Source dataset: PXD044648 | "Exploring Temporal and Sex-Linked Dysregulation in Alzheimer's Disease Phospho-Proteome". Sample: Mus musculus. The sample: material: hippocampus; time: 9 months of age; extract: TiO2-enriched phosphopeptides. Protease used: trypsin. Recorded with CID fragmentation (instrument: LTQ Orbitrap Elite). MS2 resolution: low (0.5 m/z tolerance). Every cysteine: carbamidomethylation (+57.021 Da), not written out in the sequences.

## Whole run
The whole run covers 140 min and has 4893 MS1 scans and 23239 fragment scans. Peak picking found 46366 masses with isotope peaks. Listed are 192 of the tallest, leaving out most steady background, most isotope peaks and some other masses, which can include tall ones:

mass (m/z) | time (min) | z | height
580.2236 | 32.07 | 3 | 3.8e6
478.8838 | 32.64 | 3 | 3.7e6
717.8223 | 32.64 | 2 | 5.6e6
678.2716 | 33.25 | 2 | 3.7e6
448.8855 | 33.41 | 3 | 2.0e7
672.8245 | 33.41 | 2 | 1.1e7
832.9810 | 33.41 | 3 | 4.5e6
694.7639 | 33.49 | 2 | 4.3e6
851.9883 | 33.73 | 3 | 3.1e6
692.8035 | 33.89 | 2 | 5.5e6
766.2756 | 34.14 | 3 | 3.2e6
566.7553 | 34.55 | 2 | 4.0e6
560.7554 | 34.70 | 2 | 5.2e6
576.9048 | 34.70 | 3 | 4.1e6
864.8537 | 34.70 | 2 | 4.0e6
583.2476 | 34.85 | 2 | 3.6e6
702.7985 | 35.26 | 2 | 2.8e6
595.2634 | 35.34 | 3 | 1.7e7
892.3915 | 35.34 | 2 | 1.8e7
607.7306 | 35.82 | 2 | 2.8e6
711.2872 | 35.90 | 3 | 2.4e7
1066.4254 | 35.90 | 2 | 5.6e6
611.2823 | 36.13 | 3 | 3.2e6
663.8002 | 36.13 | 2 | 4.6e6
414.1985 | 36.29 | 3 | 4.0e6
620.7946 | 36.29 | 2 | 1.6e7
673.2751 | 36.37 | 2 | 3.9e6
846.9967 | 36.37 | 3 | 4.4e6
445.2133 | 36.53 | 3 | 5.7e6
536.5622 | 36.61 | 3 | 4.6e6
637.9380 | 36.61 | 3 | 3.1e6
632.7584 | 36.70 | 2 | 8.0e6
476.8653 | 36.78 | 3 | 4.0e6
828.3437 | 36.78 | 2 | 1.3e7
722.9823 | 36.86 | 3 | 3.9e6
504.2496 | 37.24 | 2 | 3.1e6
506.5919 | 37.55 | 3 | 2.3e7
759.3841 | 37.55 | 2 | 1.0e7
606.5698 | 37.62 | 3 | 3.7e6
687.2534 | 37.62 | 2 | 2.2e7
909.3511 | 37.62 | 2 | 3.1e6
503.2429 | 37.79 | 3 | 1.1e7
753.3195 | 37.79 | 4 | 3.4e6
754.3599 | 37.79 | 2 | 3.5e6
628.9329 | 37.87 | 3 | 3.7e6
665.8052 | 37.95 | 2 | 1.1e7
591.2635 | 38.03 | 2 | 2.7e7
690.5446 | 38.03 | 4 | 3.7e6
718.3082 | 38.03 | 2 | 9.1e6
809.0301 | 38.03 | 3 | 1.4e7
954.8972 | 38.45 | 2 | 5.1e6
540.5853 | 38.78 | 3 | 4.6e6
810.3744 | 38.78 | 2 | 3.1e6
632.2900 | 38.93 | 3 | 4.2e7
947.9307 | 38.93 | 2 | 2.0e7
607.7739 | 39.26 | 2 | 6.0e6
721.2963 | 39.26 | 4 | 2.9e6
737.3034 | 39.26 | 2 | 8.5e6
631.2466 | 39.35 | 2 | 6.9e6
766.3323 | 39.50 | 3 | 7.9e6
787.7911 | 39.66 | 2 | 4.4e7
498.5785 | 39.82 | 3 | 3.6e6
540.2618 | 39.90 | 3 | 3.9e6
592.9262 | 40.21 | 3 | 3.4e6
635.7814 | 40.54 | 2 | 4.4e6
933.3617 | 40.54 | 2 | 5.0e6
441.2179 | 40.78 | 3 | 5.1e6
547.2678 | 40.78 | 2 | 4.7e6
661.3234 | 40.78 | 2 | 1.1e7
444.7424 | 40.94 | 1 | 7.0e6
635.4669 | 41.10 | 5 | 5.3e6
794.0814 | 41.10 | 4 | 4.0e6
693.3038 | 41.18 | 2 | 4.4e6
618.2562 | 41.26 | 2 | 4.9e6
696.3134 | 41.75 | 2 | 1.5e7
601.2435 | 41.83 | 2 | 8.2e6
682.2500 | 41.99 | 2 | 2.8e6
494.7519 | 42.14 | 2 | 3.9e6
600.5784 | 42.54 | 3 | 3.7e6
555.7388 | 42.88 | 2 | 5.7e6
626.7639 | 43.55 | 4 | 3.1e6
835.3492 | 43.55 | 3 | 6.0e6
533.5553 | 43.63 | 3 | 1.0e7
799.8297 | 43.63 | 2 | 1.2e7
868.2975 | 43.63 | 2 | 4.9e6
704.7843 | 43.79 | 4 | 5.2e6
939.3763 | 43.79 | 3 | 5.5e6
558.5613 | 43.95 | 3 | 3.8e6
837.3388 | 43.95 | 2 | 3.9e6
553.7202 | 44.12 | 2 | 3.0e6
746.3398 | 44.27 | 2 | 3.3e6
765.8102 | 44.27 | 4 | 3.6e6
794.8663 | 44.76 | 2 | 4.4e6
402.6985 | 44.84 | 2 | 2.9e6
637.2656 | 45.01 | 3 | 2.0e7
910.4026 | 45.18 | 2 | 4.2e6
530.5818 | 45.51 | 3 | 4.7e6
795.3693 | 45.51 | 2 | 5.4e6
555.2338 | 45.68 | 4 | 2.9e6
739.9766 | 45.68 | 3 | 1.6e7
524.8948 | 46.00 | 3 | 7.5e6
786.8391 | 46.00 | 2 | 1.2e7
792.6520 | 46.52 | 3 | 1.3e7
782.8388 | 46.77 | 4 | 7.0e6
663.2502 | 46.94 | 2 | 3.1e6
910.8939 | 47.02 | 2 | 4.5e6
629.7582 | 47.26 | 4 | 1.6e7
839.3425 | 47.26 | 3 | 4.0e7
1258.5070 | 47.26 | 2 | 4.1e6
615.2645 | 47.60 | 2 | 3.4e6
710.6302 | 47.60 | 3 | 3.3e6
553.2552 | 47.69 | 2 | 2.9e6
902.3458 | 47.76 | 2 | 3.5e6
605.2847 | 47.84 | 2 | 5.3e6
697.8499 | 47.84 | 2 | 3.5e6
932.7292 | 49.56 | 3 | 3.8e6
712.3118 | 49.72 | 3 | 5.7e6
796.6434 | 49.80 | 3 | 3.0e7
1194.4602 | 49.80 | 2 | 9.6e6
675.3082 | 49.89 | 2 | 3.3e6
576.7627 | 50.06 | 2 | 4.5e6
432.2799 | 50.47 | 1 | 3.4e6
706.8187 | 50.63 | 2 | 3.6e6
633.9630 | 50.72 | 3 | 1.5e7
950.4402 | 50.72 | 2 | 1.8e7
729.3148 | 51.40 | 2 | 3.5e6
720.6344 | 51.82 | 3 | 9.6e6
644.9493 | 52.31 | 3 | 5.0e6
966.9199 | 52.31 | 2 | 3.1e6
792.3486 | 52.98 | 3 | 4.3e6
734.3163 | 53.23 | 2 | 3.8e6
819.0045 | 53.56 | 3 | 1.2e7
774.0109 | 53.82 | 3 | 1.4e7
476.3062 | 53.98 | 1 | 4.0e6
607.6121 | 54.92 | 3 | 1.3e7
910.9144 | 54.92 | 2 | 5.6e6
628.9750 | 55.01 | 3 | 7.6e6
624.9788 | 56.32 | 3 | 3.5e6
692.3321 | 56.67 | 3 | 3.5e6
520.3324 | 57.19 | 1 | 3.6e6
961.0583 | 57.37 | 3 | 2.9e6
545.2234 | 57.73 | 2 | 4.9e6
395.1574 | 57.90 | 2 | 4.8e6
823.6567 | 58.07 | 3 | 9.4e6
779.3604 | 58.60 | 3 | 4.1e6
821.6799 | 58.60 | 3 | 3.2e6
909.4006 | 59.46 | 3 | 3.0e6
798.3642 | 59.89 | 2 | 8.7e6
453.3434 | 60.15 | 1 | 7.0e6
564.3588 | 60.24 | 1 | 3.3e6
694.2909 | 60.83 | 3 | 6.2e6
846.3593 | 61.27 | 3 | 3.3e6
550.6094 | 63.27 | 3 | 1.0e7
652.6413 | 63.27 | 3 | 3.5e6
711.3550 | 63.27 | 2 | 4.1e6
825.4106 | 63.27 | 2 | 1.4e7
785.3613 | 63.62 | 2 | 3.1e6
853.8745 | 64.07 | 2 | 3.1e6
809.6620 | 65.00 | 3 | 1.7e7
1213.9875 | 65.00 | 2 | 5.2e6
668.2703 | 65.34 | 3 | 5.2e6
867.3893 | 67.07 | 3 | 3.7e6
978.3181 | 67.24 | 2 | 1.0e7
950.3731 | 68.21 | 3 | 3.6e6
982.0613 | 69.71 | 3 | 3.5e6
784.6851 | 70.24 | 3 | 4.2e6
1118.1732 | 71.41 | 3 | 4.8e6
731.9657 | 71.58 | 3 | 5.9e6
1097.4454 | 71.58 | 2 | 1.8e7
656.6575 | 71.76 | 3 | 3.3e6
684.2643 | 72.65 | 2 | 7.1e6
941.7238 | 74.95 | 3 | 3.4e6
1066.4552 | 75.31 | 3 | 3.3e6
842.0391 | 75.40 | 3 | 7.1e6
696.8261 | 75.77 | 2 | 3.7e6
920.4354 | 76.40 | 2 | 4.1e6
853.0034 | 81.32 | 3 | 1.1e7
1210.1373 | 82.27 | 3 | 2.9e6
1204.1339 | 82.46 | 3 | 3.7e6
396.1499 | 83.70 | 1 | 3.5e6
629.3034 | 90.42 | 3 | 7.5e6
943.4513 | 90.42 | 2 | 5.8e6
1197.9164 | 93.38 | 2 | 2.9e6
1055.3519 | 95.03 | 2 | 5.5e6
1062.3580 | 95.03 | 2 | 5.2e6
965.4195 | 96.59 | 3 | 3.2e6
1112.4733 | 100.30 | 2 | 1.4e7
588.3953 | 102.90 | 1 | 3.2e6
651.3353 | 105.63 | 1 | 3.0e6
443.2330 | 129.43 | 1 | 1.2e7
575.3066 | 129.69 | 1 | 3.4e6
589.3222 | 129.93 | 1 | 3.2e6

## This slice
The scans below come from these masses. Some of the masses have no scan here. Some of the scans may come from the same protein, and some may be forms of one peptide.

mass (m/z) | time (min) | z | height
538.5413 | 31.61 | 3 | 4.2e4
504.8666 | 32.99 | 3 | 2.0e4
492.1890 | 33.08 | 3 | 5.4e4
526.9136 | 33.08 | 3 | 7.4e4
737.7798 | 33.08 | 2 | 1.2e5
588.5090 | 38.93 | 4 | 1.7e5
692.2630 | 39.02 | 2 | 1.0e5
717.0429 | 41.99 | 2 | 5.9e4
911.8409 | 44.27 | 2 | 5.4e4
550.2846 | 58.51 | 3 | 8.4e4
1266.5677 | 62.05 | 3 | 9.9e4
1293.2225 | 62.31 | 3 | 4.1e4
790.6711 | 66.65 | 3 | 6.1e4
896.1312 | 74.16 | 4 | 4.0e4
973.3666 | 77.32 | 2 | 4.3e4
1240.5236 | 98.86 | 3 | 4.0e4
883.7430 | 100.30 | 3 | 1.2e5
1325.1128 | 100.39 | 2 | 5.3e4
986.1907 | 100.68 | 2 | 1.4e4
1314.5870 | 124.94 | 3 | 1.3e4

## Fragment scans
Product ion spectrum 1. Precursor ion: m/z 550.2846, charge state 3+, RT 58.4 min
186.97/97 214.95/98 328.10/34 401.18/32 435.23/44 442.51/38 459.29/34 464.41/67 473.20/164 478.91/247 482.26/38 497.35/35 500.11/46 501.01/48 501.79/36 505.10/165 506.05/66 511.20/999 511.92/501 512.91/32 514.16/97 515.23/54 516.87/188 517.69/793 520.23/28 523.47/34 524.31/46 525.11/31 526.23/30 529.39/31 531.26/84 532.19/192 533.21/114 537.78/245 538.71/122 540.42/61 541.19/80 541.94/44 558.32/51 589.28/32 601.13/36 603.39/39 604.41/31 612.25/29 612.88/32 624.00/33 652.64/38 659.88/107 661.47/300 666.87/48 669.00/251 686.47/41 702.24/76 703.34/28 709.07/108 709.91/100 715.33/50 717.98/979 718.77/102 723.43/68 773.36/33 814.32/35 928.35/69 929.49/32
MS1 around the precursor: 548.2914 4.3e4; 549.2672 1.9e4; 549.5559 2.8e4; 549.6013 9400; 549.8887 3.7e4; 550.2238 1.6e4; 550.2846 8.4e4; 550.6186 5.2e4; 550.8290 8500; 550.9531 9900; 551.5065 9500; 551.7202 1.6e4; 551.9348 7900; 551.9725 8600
Peak labels: {"558.32": "y(5)", "686.47": "y(6) +Q", "661.47": "y(11)++", "717.98": "y(12)++ +I", "511.92": "y(13)+++ +V", "214.95": "b(2) +DV", "328.10": "b(3) +I", "482.26": "b(8)++", "666.87": "b(11)++ +QLQ", "723.43": "b(12)++ +L", "541.19": "y(5)-NH3", "669.00": "y(12)-H3PO4++", "709.07": "y(12)-H2O++", "497.35": "b(9)-H3PO4++", "186.97": "a(2) or y(2)-NH3", "473.20": "b(8)-H2O++ or y(12)-H2O+++", "517.69": "parent-H3PO4+++"}
Rank 1: DVINRS(+79.97)PTQLQLGK
How sure: 0.95
From: Rho GTPase-activating protein 32 (Arhgap32, Q811P8)

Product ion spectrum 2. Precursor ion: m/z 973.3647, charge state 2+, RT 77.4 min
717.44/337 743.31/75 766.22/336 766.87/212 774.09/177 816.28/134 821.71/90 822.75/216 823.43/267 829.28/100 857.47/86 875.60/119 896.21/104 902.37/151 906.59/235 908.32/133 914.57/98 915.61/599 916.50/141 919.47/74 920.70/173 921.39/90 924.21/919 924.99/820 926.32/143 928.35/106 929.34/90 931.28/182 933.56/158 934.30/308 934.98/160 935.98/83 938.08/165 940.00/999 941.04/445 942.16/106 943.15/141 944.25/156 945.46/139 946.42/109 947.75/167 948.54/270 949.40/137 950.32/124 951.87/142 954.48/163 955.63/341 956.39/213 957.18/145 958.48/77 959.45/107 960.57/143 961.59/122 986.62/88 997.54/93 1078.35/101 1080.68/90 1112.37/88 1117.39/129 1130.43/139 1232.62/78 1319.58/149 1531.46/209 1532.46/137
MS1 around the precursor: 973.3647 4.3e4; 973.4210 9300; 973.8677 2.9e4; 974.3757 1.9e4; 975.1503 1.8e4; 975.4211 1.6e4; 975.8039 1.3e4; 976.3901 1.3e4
Peak labels: {"816.28": "y(7)", "931.28": "y(8) +D", "1117.39": "y(9) +W", "1232.62": "y(10) +D", "1319.58": "y(11) +S", "1531.46": "y(13) +PD", "766.22": "y(13)++", "829.28": "b(7)", "1130.43": "b(9) +WD", "717.44": "y(13)-H3PO4++", "1112.37": "b(9)-H2O", "924.21": "parent-H3PO4++", "1532.46": "y(13) M+1"}
Rank 1: WDLPDSDWDNDS(+79.97)SSAR
How sure: 0.35
Lower-ranked matches: WDLPDSDWDNDSS(+79.97)SAR, 0.35; WDLPDSDWDNDSSS(+79.97)AR, 0.25
From: Spectrin beta chain (Sptbn2, Q68FG2)

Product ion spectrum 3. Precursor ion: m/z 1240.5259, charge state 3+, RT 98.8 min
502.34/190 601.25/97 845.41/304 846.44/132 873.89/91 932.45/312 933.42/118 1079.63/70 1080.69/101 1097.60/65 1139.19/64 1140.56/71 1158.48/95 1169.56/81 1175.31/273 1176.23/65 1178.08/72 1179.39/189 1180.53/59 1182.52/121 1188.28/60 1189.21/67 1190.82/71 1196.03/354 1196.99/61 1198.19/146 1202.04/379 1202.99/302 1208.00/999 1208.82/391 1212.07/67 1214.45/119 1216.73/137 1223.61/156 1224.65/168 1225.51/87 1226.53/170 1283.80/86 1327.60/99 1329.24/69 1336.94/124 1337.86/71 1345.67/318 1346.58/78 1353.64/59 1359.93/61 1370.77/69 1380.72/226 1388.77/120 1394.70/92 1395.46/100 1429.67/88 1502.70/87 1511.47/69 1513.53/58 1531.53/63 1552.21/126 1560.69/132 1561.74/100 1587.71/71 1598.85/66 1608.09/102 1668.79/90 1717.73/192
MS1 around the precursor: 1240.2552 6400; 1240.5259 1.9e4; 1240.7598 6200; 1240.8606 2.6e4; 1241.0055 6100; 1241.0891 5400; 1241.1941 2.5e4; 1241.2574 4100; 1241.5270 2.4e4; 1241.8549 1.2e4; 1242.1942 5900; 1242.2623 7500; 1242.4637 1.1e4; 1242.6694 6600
Peak labels: {"502.34": "y(5)", "601.25": "y(6) +V", "845.41": "y(8) +PF", "932.45": "y(9) +S", "1224.65": "y(11) +YE", "1353.64": "y(12) +E", "1188.28": "y(22)++", "1717.73": "y(31)++", "1097.60": "b(9)", "1345.67": "b(11) +TF", "1587.71": "b(14) +NAG", "1140.56": "b(20)++", "1394.70": "b(24)++", "1139.19": "y(22)-H3PO4++", "1668.79": "y(31)-H3PO4++", "1079.63": "b(9)-H2O", "1511.47": "b(27)-H3PO4++", "1502.70": "a(13)", "1327.60": "b(11)-H2O or y(25)-H3PO4++", "1208.00": "parent-H3PO4+++", "846.44": "y(8) M+1", "933.42": "y(9) M+1", "1225.51": "y(11) M+1", "1346.58": "b(11) M+1"}
Rank 1: ERPPFIDLETFNAGS(+79.97)DAGS(+79.97)DSEYESPFVGVGNR
How sure: 0.45
Lower-ranked matches: ERPPFIDLETFNAGS(+79.97)DAGSDS(+79.97)EYESPFVGVGNR, 0.20; ERPPFIDLETFNAGSDAGS(+79.97)DS(+79.97)EYESPFVGVGNR, 0.15; something else, 0.20
From: Zinc transporter ZIP3 (Slc39a3, Q99K24), if the peptide is right

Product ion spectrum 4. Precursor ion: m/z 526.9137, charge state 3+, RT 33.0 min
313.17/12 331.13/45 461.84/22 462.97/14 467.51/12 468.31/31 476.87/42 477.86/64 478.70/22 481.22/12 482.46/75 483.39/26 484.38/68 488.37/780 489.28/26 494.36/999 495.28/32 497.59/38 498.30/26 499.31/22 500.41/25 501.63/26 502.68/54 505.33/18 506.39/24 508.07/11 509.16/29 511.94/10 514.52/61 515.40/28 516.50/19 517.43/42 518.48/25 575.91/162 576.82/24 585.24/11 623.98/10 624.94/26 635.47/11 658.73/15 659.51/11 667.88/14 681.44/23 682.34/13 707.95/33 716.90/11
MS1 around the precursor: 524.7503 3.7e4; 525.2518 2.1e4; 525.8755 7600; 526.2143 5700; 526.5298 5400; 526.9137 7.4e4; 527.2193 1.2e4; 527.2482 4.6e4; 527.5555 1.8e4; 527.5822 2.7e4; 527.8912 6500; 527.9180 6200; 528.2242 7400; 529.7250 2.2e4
Peak labels: {"331.13": "y(3) +PSK", "575.91": "b(11)-H3PO4++", "494.36": "parent-H3PO4+++"}
Rank 1: RRPESAPAESS(+79.97)PSK
How sure: 0.95
From: Son of sevenless homolog 1 (Sos1, Q62245)

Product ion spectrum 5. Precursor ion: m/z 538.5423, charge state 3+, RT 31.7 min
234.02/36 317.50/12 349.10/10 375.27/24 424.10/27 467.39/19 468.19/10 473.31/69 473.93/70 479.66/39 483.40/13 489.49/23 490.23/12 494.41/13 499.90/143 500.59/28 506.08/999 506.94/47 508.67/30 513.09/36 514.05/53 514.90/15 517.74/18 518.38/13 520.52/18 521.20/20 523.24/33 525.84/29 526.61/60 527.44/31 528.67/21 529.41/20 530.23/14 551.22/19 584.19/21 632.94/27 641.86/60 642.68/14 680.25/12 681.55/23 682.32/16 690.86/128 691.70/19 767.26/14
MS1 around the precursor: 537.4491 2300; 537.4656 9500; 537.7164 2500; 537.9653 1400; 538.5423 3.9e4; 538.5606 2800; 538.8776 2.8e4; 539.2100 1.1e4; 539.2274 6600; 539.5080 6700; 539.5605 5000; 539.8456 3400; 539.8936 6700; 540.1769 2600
Peak labels: {"690.86": "b(11)++", "526.61": "b(9)-H3PO4++", "584.19": "b(10)-H3PO4++", "641.86": "b(11)-H3PO4++", "506.08": "parent-H3PO4+++"}
Rank 1: RKS(+79.97)LS(+79.97)DSESDDSK
How sure: 0.80
Lower-ranked matches: RKS(+79.97)LSDS(+79.97)ESDDSK, 0.10; RKSLS(+79.97)DS(+79.97)ESDDSK, 0.05
From: Chromobox protein homolog 3 (Cbx3, P23198)

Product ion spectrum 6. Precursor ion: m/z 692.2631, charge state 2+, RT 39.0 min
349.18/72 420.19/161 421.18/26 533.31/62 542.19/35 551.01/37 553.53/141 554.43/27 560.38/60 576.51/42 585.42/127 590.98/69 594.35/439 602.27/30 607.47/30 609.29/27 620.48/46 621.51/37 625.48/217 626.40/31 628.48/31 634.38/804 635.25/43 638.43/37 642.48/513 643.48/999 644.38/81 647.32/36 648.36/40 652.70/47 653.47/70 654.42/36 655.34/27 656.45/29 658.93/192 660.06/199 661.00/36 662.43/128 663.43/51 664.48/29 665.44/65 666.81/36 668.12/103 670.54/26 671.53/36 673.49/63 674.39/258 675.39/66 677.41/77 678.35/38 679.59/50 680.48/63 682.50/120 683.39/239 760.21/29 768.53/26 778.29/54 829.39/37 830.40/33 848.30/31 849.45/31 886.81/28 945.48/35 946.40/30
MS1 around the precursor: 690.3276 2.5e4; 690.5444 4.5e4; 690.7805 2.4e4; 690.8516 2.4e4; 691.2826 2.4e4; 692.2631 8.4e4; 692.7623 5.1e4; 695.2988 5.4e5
Peak labels: {"349.18": "y(3) +SSR", "420.19": "y(4) +A", "533.31": "y(5) +I", "620.48": "y(6) +S", "677.41": "y(7) +G", "945.48": "y(9) +S(+79.97)T", "609.29": "b(6)-H3PO4", "643.48": "parent-H3PO4++", "683.39": "parent-H2O++", "678.35": "y(7) M+1"}
Rank 1: S(+79.97)PSSS(+79.97)TGSIASSR
How sure: 0.50
Lower-ranked matches: S(+79.97)PSS(+79.97)STGSIASSR, 0.20; S(+79.97)PS(+79.97)SSTGSIASSR, 0.15; S(+79.97)PSSST(+79.97)GSIASSR, 0.05
From: Disintegrin and metalloproteinase domain-containing protein 22 (Adam22, Q9R1V6)

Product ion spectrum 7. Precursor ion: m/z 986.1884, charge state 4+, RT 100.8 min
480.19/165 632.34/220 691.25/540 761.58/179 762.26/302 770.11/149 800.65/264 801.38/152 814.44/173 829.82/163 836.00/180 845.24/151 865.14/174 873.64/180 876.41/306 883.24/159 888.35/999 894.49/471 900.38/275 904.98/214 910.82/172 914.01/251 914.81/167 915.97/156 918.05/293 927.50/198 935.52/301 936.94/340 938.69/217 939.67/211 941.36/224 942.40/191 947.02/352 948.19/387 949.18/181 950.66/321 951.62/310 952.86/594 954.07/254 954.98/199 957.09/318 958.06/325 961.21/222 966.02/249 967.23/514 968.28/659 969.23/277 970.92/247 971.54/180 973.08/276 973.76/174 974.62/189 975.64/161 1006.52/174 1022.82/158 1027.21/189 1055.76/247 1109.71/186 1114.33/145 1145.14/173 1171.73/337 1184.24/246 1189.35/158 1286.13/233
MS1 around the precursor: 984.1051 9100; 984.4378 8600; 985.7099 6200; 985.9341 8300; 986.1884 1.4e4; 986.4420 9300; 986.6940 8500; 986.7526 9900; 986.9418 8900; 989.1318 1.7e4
Peak labels: {"632.34": "y(6)", "761.58": "y(7) +E", "876.41": "y(8) +D", "894.49": "y(15)++", "1022.82": "y(17)++ +QE", "1171.73": "y(20)++ +PTV", "1286.13": "y(22)++ +QT"}
Rank 1: VQGEAVSNIQENTQTPTVQEES(+79.97)EEEEVDETGVEVK picked at isotope +1
How sure: 0.25
Lower-ranked matches: something else, 0.75
From: Nascent polypeptide-associated complex subunit alpha (Naca, Q60817), if the peptide is right

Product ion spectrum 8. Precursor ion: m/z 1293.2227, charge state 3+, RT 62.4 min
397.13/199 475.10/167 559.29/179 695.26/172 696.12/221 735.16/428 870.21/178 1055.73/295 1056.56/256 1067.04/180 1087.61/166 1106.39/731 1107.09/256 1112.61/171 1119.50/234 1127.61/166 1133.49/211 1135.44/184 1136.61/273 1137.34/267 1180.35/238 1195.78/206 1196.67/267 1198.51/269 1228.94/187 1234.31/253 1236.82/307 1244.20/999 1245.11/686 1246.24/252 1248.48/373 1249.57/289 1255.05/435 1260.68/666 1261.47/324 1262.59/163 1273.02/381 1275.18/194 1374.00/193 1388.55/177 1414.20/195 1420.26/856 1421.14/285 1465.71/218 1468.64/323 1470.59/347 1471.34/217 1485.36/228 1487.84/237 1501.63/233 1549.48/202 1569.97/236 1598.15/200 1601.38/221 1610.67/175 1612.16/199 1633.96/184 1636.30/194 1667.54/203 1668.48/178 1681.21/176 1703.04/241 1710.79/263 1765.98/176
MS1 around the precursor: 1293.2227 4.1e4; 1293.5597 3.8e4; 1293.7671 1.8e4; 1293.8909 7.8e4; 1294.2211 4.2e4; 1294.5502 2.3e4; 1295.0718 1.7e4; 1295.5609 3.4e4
Peak labels: none made
Rank 1: no reliable match

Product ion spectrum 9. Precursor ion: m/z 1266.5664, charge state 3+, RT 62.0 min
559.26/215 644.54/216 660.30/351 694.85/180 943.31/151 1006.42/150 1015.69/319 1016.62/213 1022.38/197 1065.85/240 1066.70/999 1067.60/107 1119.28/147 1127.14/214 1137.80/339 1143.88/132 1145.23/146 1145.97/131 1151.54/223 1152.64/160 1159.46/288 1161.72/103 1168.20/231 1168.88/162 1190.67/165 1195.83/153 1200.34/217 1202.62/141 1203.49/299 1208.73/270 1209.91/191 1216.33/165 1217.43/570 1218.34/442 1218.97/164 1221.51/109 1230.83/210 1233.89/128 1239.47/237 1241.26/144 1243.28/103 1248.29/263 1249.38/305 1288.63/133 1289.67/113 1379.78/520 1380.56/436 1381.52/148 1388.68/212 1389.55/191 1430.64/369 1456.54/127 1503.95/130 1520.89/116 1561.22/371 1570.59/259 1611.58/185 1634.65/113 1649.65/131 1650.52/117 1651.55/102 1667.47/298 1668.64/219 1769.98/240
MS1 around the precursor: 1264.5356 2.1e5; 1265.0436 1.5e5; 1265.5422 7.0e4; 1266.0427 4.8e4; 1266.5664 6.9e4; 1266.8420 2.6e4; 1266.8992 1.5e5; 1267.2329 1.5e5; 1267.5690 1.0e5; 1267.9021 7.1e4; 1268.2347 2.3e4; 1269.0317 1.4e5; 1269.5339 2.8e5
Peak labels: {"559.26": "y(5)", "660.30": "y(6) +T", "1190.67": "y(12)", "644.54": "y(13)++ +P", "1388.68": "y(14) +T", "1015.69": "y(21)++", "1159.46": "y(24)++ +SVT", "1379.78": "y(29)++", "1430.64": "y(30)++ +T", "1208.73": "b(13)", "1022.38": "b(11)-H2O", "1611.58": "b(35)-H2O++", "1209.91": "b(13) M+1", "1389.55": "y(14) M+1"}
Rank 1: SAT(+79.97)PATDGSATPATDGSVTPATDGSITPATDGSVTPATDR
How sure: 0.35
Lower-ranked matches: S(+79.97)ATPATDGSATPATDGSVTPATDGSITPATDGSVTPATDR, 0.30; SATPAT(+79.97)DGSATPATDGSVTPATDGSITPATDGSVTPATDR, 0.15; SATPATDGS(+79.97)ATPATDGSVTPATDGSITPATDGSVTPATDR, 0.05; something else, 0.15
From: CaM kinase-like vesicle-associated protein (Camkv, Q3UHL1)

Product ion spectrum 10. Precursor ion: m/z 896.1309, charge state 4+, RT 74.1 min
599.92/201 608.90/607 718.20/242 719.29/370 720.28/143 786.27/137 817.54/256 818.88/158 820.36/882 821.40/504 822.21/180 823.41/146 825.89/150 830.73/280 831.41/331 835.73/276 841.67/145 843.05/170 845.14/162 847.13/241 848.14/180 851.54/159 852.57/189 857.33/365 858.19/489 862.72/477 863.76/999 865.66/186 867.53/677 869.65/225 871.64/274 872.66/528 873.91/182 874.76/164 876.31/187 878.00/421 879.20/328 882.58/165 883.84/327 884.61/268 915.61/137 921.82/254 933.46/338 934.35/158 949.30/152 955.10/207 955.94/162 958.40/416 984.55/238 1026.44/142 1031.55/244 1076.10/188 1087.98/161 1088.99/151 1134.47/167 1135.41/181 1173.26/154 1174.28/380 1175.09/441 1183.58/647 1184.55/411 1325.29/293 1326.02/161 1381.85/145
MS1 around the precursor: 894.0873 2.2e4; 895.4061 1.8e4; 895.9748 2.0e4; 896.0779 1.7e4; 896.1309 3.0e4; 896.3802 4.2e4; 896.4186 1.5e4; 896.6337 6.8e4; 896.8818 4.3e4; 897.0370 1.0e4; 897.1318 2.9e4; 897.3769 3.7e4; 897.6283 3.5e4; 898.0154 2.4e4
Peak labels: {"719.29": "y(6)", "820.36": "y(7) +T", "933.46": "y(8) +L", "608.90": "y(10)++ +PW", "873.91": "y(15)++", "1326.02": "y(23)++", "1031.55": "b(9)", "1076.10": "b(19)++", "1183.58": "b(21)++ +SQ", "1325.29": "b(23)++ +PW", "1134.47": "b(21)-H3PO4++", "869.65": "b(16)-H3PO4++ or b(15)++", "1381.85": "b(24)++ or y(25)-H3PO4++", "720.28": "y(6) M+1", "821.40": "y(7) M+1", "934.35": "y(8) M+1"}
Rank 1: GKET(+79.97)PEPLVEEGPQS(+79.97)PEGESQPWLTDDADQR
How sure: 0.85
Lower-ranked matches: something else, 0.15
From: Capping protein-inhibiting regulator of actin dynamics (Cracd, Q5PR69)

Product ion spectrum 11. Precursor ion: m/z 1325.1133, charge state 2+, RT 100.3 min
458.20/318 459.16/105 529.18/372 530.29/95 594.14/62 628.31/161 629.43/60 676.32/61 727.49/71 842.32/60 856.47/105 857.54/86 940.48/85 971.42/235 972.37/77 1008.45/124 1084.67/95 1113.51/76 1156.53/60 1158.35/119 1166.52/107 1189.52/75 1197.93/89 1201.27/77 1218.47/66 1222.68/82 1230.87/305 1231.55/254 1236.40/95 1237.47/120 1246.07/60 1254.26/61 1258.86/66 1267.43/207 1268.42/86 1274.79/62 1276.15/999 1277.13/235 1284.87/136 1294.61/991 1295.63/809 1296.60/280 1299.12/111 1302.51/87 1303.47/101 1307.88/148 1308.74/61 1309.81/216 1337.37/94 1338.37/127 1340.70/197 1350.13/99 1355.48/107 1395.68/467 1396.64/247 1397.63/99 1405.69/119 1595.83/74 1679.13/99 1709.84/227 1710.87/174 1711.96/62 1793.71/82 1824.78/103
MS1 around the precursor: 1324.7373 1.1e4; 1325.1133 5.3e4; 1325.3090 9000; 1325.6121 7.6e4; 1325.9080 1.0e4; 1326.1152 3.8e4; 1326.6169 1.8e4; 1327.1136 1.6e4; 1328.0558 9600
Peak labels: {"458.20": "y(4)", "529.18": "y(5) +A", "628.31": "y(6) +V", "727.49": "y(7) +V", "856.47": "y(8) +E", "971.42": "y(9) +D", "1084.67": "y(10) +L", "1294.61": "y(12) +PL", "1395.68": "y(13) +T", "1595.83": "y(15) +SL", "1709.84": "y(16) +N", "1189.52": "y(21)++", "1246.07": "y(22)++ +L", "1274.79": "y(23)++ +G", "1355.48": "b(12)", "1793.71": "b(16)", "842.32": "b(8)-H3PO4", "1156.53": "b(11)-H3PO4", "1236.40": "b(11)-H2O", "1237.47": "b(11)-NH3", "1337.37": "b(12)-H2O", "1338.37": "b(12)-NH3", "1113.51": "a(10)", "1824.78": "b(17)-H3PO4 or y(17)", "1276.15": "parent-H3PO4++", "459.16": "y(4) M+1", "530.29": "y(5) M+1", "629.43": "y(6) M+1", "972.37": "y(9) M+1", "1295.63": "y(12) M+1", "1396.64": "y(13) M+1", "1710.87": "y(16) M+1"}
Rank 1: TGLCS(+79.97)PEDNSLTPLLDEVVAPEGR
How sure: 0.98
From: Protein FAM171A2 (Fam171a2, A2A699)

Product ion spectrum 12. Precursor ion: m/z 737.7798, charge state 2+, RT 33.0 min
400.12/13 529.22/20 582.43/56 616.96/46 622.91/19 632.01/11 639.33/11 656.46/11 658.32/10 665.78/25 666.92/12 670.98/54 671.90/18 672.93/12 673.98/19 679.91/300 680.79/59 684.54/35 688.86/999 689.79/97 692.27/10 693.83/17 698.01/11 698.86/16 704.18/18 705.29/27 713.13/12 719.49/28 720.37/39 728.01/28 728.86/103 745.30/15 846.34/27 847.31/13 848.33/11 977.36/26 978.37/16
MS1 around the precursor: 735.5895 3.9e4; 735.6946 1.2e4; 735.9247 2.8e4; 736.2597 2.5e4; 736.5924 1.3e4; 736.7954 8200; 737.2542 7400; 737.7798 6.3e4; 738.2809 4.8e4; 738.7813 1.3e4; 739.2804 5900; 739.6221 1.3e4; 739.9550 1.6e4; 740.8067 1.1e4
Peak labels: {"846.34": "y(8)", "977.36": "y(9) +M", "582.43": "y(11)++ +GE", "665.78": "y(12)++ +S(+79.97)", "616.96": "y(12)-H3PO4++", "400.12": "b(5)-H3PO4", "688.86": "parent-H3PO4++", "728.86": "parent-H2O++", "847.31": "y(8) M+1", "978.37": "y(9) M+1"}
Rank 1: SGS(+79.97)GEMTSEGSHTK
How sure: 0.90
Lower-ranked matches: S(+79.97)GSGEMTSEGSHTK, 0.05
From: Bridge-like lipid transfer protein family member 3B (Bltp3b, A2RSJ4)

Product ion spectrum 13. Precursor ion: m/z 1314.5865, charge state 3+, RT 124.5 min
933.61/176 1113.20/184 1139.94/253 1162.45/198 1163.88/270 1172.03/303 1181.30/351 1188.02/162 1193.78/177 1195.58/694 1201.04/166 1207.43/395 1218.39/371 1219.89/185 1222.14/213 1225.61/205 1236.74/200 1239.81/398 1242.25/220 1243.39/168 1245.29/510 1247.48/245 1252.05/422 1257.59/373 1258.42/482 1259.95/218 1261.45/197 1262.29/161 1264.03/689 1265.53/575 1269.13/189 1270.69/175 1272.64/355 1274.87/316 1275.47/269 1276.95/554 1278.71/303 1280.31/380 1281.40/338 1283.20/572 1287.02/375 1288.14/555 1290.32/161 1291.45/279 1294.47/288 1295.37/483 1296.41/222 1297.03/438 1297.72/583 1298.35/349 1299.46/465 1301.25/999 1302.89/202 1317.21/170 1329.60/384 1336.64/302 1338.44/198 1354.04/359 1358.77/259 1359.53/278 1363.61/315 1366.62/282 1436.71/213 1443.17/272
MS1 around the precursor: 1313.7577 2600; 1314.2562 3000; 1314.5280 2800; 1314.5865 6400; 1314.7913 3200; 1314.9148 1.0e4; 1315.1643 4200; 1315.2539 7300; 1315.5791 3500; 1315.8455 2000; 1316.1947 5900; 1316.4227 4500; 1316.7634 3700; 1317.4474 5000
Peak labels: none made
Rank 1: unknown

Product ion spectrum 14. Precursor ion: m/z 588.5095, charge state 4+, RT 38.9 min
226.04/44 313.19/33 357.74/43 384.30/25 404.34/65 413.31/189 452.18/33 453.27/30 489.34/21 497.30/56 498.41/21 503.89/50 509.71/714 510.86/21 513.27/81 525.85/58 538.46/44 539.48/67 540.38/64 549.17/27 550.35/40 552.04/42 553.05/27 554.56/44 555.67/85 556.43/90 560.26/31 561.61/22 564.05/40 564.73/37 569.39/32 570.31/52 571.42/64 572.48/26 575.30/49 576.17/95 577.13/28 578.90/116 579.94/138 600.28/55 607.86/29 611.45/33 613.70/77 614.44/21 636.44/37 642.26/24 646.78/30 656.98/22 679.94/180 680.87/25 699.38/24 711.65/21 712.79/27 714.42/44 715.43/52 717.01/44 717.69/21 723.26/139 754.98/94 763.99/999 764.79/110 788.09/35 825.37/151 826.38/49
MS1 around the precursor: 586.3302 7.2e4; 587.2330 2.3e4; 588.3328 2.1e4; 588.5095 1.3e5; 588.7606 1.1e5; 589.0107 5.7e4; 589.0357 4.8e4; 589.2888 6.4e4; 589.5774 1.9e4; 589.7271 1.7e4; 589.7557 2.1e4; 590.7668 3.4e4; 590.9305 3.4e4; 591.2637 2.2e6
Peak labels: {"679.94": "y(12)++", "763.99": "y(14)++ +PA", "509.71": "y(14)+++", "723.26": "y(21)+++", "313.19": "b(4)", "384.30": "b(5) +A", "513.27": "b(6) +E", "600.28": "b(7) +S", "825.37": "b(9) +PQ", "413.31": "b(9)++", "754.98": "y(14)-H2O++", "578.90": "y(16)-H2O+++ or y(16)-NH3+++", "826.38": "b(9) M+1"}
Rank 1: LAAGAESPQPASGNS(+79.97)PSEDDRSK
How sure: 0.55
Lower-ranked matches: LAAGAESPQPASGNSPSEDDRS(+79.97)K, 0.35; LAAGAESPQPASGNSPS(+79.97)EDDRSK, 0.05
From: Protein kinase C epsilon type (Prkce, P16054)

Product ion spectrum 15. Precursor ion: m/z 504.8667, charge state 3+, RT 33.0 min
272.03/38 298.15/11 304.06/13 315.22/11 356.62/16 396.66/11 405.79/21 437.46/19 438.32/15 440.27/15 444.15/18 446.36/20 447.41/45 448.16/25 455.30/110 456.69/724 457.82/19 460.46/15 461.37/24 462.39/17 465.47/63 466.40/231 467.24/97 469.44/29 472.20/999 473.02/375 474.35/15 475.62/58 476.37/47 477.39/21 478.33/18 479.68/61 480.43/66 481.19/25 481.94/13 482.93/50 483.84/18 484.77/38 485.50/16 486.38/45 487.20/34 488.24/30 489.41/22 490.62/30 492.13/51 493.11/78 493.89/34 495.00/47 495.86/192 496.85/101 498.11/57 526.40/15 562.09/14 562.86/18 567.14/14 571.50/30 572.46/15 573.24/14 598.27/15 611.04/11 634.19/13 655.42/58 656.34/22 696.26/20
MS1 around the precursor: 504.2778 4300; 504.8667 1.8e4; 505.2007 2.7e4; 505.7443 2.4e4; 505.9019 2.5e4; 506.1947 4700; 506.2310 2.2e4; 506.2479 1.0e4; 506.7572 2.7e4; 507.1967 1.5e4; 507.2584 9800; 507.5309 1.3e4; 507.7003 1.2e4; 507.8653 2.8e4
Peak labels: none made
Rank 1: no confident match

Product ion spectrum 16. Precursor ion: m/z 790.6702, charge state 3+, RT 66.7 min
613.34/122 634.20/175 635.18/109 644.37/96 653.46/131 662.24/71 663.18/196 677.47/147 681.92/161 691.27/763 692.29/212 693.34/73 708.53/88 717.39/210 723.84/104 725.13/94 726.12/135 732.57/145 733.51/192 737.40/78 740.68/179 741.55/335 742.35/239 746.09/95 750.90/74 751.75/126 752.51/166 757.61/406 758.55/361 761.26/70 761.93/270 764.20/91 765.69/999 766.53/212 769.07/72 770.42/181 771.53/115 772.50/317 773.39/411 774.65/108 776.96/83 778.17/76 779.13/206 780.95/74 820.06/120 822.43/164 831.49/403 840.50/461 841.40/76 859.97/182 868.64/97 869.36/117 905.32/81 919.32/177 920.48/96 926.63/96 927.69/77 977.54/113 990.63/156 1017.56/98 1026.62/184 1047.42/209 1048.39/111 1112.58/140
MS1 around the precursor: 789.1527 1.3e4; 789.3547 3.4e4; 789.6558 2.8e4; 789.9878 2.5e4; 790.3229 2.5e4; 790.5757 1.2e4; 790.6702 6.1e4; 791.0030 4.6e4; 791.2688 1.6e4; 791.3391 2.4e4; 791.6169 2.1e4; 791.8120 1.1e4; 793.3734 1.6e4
Peak labels: {"634.20": "y(6)", "691.27": "y(7) +G", "919.32": "y(9) +EV", "1047.42": "y(11) +GA", "662.24": "b(11)++", "840.50": "b(15)++", "926.63": "b(17)++ +GD", "1026.62": "b(19)++ +EA", "1112.58": "b(21)++ +GD", "613.34": "b(11)-H3PO4++", "677.47": "b(13)-H3PO4++", "831.49": "b(15)-H2O++", "820.06": "b(16)-H3PO4++", "977.54": "b(19)-H3PO4++", "757.61": "parent-H3PO4+++", "692.29": "y(7) M+1", "920.48": "y(9) M+1", "1048.39": "y(11) M+1"}
Rank 1: RDSLTS(+79.97)PEDELGAEVGDEAGDK
How sure: 0.50
Lower-ranked matches: RDS(+79.97)LTSPEDELGAEVGDEAGDK, 0.30; RDSLT(+79.97)SPEDELGAEVGDEAGDK, 0.10
From: Protein FAM171A2 (Fam171a2, A2A699)

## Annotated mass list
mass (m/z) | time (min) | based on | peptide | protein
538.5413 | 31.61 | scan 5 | RKS(+79.97)LS(+79.97)DSESDDSK (site uncertain) | Cbx3
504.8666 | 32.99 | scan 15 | no label | -
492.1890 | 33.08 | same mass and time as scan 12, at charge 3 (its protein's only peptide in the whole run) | SGS(+79.97)GEMTSEGSHTK (site uncertain) | Bltp3b (rests on one peptide)
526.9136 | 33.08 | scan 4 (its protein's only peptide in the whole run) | RRPESAPAESS(+79.97)PSK | Sos1 (rests on one peptide)
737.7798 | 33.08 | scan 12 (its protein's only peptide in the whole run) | SGS(+79.97)GEMTSEGSHTK (site uncertain) | Bltp3b (rests on one peptide)
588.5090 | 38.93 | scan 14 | LAAGAESPQPASGNS(+79.97)PSEDDRSK (site uncertain) | Prkce
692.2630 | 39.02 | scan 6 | S(+79.97)PSSS(+79.97)TGSIASSR (site uncertain) | Adam22
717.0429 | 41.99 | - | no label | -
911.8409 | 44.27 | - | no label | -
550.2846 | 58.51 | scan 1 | DVINRS(+79.97)PTQLQLGK | Arhgap32
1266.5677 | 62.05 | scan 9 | SAT(+79.97)PATDGSATPATDGSVTPATDGSITPATDGSVTPATDR (site uncertain) | Camkv
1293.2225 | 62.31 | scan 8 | no label | -
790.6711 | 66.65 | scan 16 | RDSLTS(+79.97)PEDELGAEVGDEAGDK (site uncertain) | Fam171a2
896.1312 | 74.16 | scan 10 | GKET(+79.97)PEPLVEEGPQS(+79.97)PEGESQPWLTDDADQR | Cracd
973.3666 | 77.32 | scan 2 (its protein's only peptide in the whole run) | WDLPDSDWDNDS(+79.97)SSAR (site uncertain) | Sptbn2 (rests on one peptide)
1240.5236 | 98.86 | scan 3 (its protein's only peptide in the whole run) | ERPPFIDLETFNAGS(+79.97)DAGS(+79.97)DSEYESPFVGVGNR (only a guess) | Slc39a3, if the peptide is right (rests on one peptide)
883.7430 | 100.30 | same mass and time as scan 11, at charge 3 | TGLCS(+79.97)PEDNSLTPLLDEVVAPEGR | Fam171a2
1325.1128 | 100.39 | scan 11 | TGLCS(+79.97)PEDNSLTPLLDEVVAPEGR | Fam171a2
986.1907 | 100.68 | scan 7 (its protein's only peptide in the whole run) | VQGEAVSNIQENTQTPTVQEES(+79.97)EEEEVDETGVEVK picked at isotope +1 (only a guess) | Naca, if the peptide is right (rests on one peptide)
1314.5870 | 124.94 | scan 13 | no label | -

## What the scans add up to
- Scans 11 and 16: 2 peptides of Protein FAM171A2 (Fam171a2, A2A699). These scans cover residues 735-758 and 783-804 of its 822 residues.